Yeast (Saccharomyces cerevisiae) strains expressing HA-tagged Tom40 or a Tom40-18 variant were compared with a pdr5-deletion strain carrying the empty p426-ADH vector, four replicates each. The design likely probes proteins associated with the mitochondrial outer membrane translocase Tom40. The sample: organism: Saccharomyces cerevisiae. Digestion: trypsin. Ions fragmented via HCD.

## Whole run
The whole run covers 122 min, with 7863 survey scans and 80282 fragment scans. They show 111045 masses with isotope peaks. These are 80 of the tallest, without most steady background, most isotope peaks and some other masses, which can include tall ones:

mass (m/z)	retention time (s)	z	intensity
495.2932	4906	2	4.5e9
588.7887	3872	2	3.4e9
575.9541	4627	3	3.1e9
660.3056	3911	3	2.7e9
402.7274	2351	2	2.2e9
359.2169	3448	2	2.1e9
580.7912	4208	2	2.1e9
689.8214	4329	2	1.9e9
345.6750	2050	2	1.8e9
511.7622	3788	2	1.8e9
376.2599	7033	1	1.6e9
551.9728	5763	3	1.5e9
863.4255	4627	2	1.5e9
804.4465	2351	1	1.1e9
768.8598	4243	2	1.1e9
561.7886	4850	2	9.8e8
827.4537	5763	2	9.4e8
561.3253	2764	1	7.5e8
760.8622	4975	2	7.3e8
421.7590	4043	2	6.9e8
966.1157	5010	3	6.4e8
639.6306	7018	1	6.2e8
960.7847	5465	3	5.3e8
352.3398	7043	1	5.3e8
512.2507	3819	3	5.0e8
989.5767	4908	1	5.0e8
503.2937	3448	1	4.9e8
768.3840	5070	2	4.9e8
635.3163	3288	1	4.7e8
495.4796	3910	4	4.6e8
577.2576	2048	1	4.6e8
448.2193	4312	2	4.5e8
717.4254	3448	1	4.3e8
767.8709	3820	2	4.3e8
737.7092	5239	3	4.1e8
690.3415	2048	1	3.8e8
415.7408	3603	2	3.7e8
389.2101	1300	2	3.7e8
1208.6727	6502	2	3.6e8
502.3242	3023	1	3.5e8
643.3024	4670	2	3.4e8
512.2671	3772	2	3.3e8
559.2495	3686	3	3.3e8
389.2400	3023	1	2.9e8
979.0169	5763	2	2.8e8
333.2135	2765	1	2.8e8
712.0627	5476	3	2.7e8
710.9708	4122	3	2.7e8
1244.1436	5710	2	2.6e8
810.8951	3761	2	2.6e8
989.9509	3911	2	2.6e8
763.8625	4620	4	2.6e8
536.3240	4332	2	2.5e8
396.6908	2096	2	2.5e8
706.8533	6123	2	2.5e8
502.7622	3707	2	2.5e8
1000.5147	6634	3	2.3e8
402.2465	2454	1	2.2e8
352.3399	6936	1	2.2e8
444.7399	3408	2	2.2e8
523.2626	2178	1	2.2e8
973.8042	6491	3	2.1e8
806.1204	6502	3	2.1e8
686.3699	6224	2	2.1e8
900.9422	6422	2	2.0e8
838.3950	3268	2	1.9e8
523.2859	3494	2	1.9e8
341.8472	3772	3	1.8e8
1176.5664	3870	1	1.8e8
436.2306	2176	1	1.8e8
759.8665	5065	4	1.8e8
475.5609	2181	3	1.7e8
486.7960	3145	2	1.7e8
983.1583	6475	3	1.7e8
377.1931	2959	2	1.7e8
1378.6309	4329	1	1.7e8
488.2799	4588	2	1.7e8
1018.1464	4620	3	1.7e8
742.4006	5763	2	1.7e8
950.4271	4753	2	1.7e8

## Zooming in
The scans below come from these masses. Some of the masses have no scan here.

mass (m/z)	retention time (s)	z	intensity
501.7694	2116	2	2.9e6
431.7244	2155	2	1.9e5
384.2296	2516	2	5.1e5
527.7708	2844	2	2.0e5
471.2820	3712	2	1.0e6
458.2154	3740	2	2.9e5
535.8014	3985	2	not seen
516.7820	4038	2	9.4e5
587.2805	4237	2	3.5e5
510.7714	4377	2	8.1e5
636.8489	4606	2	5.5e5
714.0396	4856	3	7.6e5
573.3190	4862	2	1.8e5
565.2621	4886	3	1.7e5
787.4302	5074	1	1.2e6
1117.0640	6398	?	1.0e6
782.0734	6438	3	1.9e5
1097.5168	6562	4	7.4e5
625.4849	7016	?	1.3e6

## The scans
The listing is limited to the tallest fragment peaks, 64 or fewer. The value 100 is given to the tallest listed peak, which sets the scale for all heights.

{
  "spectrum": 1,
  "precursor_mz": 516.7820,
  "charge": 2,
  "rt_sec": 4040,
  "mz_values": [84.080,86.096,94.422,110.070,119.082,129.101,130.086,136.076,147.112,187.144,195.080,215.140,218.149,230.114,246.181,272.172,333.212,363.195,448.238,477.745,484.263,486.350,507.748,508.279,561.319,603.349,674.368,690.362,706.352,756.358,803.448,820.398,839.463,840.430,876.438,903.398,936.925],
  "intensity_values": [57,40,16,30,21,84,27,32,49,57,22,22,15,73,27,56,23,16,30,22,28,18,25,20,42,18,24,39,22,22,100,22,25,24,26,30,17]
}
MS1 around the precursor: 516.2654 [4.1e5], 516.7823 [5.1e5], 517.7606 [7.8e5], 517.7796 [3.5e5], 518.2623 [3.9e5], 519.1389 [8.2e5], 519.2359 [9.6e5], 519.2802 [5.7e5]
Assignment: TQLELN(+0.98)SVK
Posterior probability: 0.99
Not ruled out: none
Fragment assignments: 84.080 immonium K-NH3, 86.096 immonium L/I, 129.101 y1-H2O, 130.086 y1-NH3, 147.112 y1, 230.114 b2, 246.181 y2, 333.212 y3, 448.238 y4, 561.319 y5, 690.362 y6, 803.448 y7

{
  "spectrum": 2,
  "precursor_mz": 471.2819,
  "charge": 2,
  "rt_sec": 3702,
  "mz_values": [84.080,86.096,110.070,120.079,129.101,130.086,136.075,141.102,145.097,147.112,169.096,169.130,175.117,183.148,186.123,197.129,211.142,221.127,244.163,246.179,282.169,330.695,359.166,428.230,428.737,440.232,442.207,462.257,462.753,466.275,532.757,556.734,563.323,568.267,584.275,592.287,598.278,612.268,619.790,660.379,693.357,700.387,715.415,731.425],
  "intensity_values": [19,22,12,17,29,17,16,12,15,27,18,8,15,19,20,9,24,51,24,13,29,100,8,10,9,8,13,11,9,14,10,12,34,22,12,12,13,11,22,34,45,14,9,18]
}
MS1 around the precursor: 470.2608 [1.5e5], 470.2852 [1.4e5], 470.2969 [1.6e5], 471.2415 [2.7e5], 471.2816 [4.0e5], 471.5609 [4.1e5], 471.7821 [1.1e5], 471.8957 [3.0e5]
Assignment: LPAPPPPPR
Posterior probability: 0.98
Not ruled out: none
Fragment assignments: 86.096 immonium L/I, 175.117 y1, 183.148 a2, 211.142 b2, 282.169 y5++, 330.695 y6++, 466.275 y4, 563.323 y5, 660.379 y6, 731.425 y7

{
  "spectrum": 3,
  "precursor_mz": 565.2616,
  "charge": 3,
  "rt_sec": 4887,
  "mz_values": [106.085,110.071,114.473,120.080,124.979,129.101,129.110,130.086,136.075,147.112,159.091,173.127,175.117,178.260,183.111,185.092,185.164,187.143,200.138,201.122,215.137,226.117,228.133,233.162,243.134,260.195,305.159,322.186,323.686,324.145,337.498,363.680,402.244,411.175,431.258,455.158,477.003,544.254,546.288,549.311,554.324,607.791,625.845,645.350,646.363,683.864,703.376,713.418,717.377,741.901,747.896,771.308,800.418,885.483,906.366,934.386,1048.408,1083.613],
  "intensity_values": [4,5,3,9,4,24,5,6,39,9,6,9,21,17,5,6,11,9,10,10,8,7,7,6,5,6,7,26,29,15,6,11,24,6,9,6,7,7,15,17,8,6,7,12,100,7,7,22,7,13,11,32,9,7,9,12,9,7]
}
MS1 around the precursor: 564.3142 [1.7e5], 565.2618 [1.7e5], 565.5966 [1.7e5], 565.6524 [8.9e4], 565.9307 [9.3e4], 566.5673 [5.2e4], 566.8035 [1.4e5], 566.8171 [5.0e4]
Assignment: WHSASSDYNPFLNR
Posterior probability: 0.99
Not ruled out: none
Fragment assignments: 110.071 immonium H, 120.080 immonium F, 136.075 immonium Y, 159.091 immonium W, 175.117 y1, 200.138 int LN-CO, 228.133 int LN, 323.686 y5++, 324.145 b2, 402.244 y3, 411.175 b3, 549.311 y4, 646.363 y5, 771.308 b7, 1048.408 b9

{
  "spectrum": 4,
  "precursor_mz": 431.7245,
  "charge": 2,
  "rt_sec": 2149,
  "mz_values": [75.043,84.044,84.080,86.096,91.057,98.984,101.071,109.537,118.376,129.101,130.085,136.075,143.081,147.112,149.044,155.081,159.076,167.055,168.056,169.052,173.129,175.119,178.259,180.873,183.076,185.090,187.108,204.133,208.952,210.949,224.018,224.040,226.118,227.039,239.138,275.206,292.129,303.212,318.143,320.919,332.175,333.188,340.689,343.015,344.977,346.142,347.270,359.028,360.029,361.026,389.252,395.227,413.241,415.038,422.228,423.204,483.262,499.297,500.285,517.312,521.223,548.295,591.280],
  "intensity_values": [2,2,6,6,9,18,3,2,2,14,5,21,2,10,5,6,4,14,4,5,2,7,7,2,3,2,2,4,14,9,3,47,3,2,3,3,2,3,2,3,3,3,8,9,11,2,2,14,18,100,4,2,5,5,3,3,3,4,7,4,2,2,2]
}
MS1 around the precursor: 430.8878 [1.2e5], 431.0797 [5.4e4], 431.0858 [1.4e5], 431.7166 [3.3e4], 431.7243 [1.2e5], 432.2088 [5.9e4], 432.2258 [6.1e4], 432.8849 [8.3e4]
Assignment: (-17.03)-QAYQNKK
Posterior probability: 0.98
Not ruled out: none
Fragment assignments: 84.044 a1, 84.080 immonium K-NH3, 101.071 immonium Q, 129.101 y1-H2O, 130.085 y1-NH3, 136.075 immonium Y, 147.112 y1, 155.081 a2, 183.076 b2, 275.206 y2, 318.143 a3, 332.175 y5-NH3++, 340.689 y5++, 346.142 b3, 389.252 y3, 423.204 prec-NH3++, 499.297 y4-H2O, 500.285 y4-NH3, 517.312 y4

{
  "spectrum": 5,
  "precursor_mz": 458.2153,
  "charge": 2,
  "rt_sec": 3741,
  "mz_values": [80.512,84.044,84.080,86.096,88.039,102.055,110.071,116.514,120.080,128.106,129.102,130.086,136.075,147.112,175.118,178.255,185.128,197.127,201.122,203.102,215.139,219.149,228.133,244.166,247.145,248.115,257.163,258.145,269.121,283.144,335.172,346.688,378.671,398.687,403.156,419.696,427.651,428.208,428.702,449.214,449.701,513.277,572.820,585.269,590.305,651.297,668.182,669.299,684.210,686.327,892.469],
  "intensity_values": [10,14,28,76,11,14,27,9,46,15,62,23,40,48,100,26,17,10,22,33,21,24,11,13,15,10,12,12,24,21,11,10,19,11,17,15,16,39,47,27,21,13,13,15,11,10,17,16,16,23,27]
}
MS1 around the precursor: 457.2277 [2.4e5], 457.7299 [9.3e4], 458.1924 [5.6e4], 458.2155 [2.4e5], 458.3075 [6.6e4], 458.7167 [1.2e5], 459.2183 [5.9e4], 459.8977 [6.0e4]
Assignment: unidentified

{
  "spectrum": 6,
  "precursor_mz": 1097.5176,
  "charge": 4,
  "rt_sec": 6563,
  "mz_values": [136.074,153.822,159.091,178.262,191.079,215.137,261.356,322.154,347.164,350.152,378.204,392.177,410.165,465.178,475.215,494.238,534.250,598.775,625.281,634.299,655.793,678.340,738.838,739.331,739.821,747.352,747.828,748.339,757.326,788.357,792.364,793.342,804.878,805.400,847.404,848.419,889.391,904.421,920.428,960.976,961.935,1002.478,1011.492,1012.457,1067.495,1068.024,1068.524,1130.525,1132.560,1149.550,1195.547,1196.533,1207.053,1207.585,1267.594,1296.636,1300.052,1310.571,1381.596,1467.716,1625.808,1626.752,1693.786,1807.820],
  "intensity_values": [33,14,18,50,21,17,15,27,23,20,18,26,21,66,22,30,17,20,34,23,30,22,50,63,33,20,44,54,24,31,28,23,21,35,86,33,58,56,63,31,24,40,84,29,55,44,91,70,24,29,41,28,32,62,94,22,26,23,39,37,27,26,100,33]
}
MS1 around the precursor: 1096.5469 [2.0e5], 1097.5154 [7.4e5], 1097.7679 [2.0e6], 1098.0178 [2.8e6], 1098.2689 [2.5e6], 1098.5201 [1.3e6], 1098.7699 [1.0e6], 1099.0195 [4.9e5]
Assignment: DPQSHLNQFQDTTIYWDYLTLNPESIHQITYMFGDR
Posterior probability: 0.99
Not ruled out: none
Fragment assignments: 136.074 immonium Y, 159.091 immonium W, 215.137 int TI, 322.154 int YW-CO, 347.164 y3, 350.152 int YW, 378.204 int TIY, 410.165 b4-H2O, 465.178 int YWD, 494.238 y4, 534.250 b9++, 625.281 y5, 634.299 y10++, 655.793 b11++, 747.828 b13-H2O++, 748.339 b13-NH3++, 792.364 b7, 804.878 b14-NH3++, 847.404 y14++, 889.391 y7, 904.421 y15++, 920.428 b8, 960.976 y16++, 1002.478 y8, 1011.492 y17++, 1067.495 b9, 1068.024 y18++, 1068.524 y18++ isotope, 1130.525 y9, 1149.550 y19++, 1195.547 b10, 1267.594 y10, 1310.571 b11, 1467.716 y12, 1693.786 y14, 1807.820 y15

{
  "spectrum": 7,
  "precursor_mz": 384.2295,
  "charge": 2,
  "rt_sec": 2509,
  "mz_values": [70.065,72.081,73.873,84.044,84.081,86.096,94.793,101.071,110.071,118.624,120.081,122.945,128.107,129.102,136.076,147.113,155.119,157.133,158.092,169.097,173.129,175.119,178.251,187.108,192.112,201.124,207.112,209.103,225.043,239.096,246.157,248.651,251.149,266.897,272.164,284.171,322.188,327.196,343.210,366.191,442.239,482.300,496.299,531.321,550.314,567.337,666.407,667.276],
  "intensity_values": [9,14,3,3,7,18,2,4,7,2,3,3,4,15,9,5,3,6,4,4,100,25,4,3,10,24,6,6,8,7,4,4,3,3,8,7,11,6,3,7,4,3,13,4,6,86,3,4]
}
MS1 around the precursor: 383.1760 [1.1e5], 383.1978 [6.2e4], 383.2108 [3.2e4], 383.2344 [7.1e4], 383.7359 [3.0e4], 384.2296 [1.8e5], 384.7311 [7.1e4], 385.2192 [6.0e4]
Assignment: TVALHAR
Posterior probability: 0.95
Not ruled out: none
Fragment assignments: 72.081 immonium V, 86.096 immonium L/I, 110.071 immonium H, 158.092 y1-NH3, 173.129 a2, 175.119 y1, 201.124 b2, 209.103 int HA, 246.157 y2, 248.651 y4++, 251.149 int LH, 272.164 b3, 284.171 y5++, 322.188 int ALH, 366.191 y3-NH3, 496.299 y4, 550.314 y5-NH3, 567.337 y5, 666.407 y6

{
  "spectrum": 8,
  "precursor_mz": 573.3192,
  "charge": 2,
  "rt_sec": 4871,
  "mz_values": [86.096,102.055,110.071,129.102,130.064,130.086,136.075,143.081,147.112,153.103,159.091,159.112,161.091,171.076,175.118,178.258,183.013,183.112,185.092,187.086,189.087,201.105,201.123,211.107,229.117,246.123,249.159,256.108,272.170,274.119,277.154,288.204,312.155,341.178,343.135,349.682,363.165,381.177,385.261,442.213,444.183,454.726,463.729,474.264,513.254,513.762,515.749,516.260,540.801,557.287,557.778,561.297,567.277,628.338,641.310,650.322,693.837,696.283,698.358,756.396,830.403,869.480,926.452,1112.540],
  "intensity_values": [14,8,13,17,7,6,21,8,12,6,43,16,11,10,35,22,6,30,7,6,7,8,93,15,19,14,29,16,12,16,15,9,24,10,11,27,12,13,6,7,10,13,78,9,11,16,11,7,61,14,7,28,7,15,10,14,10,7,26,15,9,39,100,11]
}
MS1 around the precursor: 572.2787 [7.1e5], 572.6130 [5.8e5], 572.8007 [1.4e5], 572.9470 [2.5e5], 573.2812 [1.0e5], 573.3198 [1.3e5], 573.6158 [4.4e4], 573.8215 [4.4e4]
Assignment: YILQNELPR
Posterior probability: 0.99
Not ruled out: none
Fragment assignments: 86.096 immonium L/I, 102.055 immonium E, 136.075 immonium Y, 175.118 y1, 249.159 a2, 272.170 y2, 277.154 b2, 628.338 y5, 756.396 y6, 869.480 y7
Further peaks fit a co-eluting peptide: EVTSWSVPMHSAIDR/3 at m/z 572.28, with 229.117 b2, 474.264 y4, 561.297 y5, 698.358 y6, 926.452 y8, 1112.540 y10

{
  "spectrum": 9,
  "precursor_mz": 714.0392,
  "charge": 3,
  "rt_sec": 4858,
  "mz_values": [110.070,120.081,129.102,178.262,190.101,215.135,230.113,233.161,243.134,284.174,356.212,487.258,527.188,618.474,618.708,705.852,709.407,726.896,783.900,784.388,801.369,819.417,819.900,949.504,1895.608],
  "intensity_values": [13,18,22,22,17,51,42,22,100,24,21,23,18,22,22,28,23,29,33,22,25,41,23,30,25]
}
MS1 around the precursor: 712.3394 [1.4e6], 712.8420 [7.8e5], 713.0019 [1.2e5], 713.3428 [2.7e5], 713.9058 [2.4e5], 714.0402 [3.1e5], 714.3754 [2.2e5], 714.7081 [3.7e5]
Assignment: IELFAN(+0.98)GKDEANQALLQHK
Posterior probability: 0.60
Not ruled out: IELFANGKDEAN(+0.98)QALLQHK (0.10); none of these (0.30)
Too few site-determining ions to place the modification firmly.
Fragment assignments for the first candidate: 110.070 immonium H, 120.081 immonium F, 129.102 y1-H2O, 215.135 a2, 243.134 b2, 284.174 y2, 356.212 b3, 783.900 y14++, 819.417 y15++, 949.504 y17++

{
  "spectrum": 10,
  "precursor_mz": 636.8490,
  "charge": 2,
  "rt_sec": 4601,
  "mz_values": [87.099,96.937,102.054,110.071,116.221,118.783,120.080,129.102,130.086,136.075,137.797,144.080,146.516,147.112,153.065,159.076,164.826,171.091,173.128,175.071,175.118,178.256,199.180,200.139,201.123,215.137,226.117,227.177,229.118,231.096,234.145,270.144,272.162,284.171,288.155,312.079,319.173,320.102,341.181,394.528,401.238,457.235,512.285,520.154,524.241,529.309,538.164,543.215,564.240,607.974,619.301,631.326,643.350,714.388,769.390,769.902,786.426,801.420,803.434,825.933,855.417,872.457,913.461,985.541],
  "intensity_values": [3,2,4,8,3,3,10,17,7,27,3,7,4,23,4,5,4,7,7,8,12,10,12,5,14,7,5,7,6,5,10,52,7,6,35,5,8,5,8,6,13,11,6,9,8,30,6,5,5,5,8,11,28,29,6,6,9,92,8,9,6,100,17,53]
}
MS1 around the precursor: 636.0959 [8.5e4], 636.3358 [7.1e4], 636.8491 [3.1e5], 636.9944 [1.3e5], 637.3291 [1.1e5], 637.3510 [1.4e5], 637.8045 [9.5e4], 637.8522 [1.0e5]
Assignment: SSILASANPIGSR
Posterior probability: 0.99
Not ruled out: none
Fragment assignments: 159.076 int AS, 173.128 int SI-CO, 175.071 b2, 175.118 y1, 199.180 int IL-CO, 201.123 int SI, 227.177 int IL, 270.144 b3-H2O, 272.162 int LAS, 288.155 b3, 319.173 y3, 401.238 b4, 512.285 y5-NH3, 529.309 y5, 643.350 y6, 714.388 y7, 801.420 y8, 872.457 y9, 985.541 y10

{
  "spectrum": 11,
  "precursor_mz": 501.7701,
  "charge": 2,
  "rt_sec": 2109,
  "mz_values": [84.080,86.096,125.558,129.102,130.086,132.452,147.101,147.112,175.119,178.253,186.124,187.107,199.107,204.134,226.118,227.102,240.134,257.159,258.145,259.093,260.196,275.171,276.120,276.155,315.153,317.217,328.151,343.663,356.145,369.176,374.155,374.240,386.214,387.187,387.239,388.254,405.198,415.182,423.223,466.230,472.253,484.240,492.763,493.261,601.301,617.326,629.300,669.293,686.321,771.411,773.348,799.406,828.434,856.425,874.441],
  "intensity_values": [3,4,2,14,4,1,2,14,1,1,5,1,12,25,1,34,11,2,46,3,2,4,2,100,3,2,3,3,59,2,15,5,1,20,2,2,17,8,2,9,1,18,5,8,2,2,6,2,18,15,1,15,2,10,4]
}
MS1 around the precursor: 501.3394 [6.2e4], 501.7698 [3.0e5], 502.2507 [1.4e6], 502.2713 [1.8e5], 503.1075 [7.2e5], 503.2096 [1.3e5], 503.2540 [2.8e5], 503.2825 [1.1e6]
Assignment: RASANEGLGK
Posterior probability: 0.99
Not ruled out: none
Fragment assignments: 84.080 immonium K-NH3, 86.096 immonium L/I, 129.102 y1-H2O, 130.086 y1-NH3, 147.112 y1, 186.124 y2-H2O, 187.107 y2-NH3, 204.134 y2, 315.153 b6++, 317.217 y3, 343.663 b7++, 374.240 y4, 386.214 b4, 492.763 prec-H2O++, 493.261 prec-NH3++, 601.301 a6, 617.326 y6, 629.300 b6, 669.293 b7-NH3, 686.321 b7, 771.411 a8, 799.406 b8, 828.434 a9, 856.425 b9

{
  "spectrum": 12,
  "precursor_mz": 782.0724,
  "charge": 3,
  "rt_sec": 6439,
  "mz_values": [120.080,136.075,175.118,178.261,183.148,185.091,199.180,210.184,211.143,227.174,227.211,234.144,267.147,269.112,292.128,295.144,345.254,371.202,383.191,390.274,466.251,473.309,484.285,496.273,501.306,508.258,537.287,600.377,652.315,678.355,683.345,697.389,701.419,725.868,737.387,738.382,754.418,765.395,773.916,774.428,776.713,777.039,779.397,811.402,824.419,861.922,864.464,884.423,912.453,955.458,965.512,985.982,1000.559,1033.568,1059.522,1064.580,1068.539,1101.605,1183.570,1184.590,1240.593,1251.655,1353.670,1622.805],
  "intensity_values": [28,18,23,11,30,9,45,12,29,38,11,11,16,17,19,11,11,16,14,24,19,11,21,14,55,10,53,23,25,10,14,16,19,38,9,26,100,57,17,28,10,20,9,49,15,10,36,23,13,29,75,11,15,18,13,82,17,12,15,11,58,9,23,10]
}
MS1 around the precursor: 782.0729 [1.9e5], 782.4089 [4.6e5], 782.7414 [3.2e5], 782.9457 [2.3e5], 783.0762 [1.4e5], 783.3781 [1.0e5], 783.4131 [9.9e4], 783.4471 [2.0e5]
Assignment: LLFFTTPFEM(+15.99)TGQFAILHSK
Posterior probability: 0.99
Not ruled out: none
Fragment assignments: 120.080 immonium F, 199.180 a2, 227.174 b2, 234.144 y2, 371.202 y3, 484.285 y4, 811.402 y14++, 861.922 y15++, 912.453 y16++, 985.982 y17++, 1000.559 y9, 1059.522 y18++, 1101.605 y10

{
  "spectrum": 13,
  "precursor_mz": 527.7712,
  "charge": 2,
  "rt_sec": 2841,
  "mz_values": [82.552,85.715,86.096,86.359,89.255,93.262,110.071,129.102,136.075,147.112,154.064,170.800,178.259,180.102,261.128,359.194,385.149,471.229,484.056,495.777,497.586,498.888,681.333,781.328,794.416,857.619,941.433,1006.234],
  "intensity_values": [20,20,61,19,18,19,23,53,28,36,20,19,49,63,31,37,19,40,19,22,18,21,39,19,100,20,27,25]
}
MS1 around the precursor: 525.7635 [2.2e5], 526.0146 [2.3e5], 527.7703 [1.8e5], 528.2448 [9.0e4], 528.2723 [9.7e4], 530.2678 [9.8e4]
Assignment: IM(+15.99)LANHPDK
Posterior probability: 0.99
Not ruled out: none
Fragment assignments: 86.096 immonium L/I, 110.071 immonium H, 129.102 y1-H2O, 147.112 y1, 261.128 b2, 359.194 y3, 471.229 y8++, 681.333 y6, 794.416 y7, 941.433 y8

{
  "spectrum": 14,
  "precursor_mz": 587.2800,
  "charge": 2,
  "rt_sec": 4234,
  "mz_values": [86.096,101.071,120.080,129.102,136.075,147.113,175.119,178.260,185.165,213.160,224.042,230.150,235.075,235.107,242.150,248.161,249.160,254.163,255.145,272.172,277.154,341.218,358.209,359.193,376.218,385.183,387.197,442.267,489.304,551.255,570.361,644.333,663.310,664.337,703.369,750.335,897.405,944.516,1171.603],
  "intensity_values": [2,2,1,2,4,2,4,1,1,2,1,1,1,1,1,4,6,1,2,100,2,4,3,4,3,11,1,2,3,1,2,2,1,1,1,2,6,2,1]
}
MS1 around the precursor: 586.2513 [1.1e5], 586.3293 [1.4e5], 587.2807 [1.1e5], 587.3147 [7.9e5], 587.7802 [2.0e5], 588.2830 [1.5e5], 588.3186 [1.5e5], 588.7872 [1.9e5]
Assignment: YIFSSQN(+0.98)GTR
Posterior probability: 0.65
Not ruled out: none of these (0.35)
Fragment assignments: 86.096 immonium L/I, 101.071 immonium Q, 120.080 immonium F, 136.075 immonium Y, 175.119 y1, 249.160 a2, 277.154 b2, 663.310 y6, 750.335 y7, 897.405 y8

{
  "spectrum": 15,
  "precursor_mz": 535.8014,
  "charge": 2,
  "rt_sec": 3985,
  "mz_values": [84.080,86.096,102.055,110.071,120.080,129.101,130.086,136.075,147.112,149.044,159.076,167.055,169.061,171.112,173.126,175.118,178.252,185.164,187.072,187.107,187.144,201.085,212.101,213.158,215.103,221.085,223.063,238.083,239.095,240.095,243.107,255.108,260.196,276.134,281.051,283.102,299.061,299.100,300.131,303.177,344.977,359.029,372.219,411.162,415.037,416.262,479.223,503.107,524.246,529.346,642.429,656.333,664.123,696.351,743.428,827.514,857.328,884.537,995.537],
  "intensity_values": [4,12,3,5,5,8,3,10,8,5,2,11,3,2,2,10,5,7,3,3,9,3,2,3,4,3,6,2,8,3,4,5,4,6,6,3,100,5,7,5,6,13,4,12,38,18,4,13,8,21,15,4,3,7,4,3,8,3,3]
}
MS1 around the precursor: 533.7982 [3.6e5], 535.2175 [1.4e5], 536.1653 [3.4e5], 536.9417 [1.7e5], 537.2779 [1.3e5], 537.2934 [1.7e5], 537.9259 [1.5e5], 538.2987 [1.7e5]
Assignment: EGGGQIILQR
Posterior probability: 0.99
Not ruled out: none
Fragment assignments: 86.096 immonium L/I, 102.055 a1, 159.076 a2, 169.061 b2-H2O, 175.118 y1, 187.072 b2, 243.107 int GGQ, 283.102 b4-H2O, 300.131 int GGGQ, 303.177 y2, 411.162 b5-H2O, 416.262 y3, 524.246 b6-H2O, 529.346 y4, 642.429 y5, 827.514 y7, 884.537 y8

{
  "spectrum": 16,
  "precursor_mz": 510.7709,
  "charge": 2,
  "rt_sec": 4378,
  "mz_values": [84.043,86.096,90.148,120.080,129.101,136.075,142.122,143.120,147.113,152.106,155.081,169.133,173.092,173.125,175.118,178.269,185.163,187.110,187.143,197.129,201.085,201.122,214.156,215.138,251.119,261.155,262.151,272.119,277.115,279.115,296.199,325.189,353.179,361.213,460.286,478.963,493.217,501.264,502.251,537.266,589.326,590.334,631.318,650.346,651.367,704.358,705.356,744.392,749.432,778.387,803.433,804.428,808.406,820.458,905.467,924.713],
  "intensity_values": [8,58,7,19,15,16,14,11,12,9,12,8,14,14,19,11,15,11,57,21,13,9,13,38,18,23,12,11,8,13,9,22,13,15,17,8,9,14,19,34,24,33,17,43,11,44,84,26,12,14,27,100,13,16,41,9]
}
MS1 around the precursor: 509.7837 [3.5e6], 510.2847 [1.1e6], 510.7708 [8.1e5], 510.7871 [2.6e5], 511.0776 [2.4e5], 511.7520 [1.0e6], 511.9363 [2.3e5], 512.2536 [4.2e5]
Assignment: EAAVLFENK
Posterior probability: 0.99
Not ruled out: none
Fragment assignments: 84.043 immonium E-H2O, 86.096 immonium L/I, 120.080 immonium F, 129.101 y1-H2O, 147.113 y1, 173.092 a2, 201.085 b2, 261.155 y2, 272.119 b3, 353.179 b4-H2O, 502.251 prec-NH3++, 537.266 y4, 650.346 y5, 749.432 y6, 803.433 y7-NH3, 820.458 y7

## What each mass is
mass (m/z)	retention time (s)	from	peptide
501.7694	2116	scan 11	RASANEGLGK
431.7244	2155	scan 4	(-17.03)-QAYQNKK
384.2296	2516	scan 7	TVALHAR
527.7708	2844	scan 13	IM(+15.99)LANHPDK
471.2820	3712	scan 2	LPAPPPPPR
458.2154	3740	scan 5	unknown
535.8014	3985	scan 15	EGGGQIILQR
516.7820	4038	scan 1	TQLELN(+0.98)SVK
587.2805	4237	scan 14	YIFSSQN(+0.98)GTR (uncertain)
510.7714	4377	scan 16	EAAVLFENK
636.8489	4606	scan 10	SSILASANPIGSR
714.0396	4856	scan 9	IELFAN(+0.98)GKDEANQALLQHK (uncertain)
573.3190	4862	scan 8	YILQNELPR
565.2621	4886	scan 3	WHSASSDYNPFLNR
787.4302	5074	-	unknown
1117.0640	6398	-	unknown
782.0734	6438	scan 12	LLFFTTPFEM(+15.99)TGQFAILHSK
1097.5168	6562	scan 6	DPQSHLNQFQDTTIYWDYLTLNPESIHQITYMFGDR
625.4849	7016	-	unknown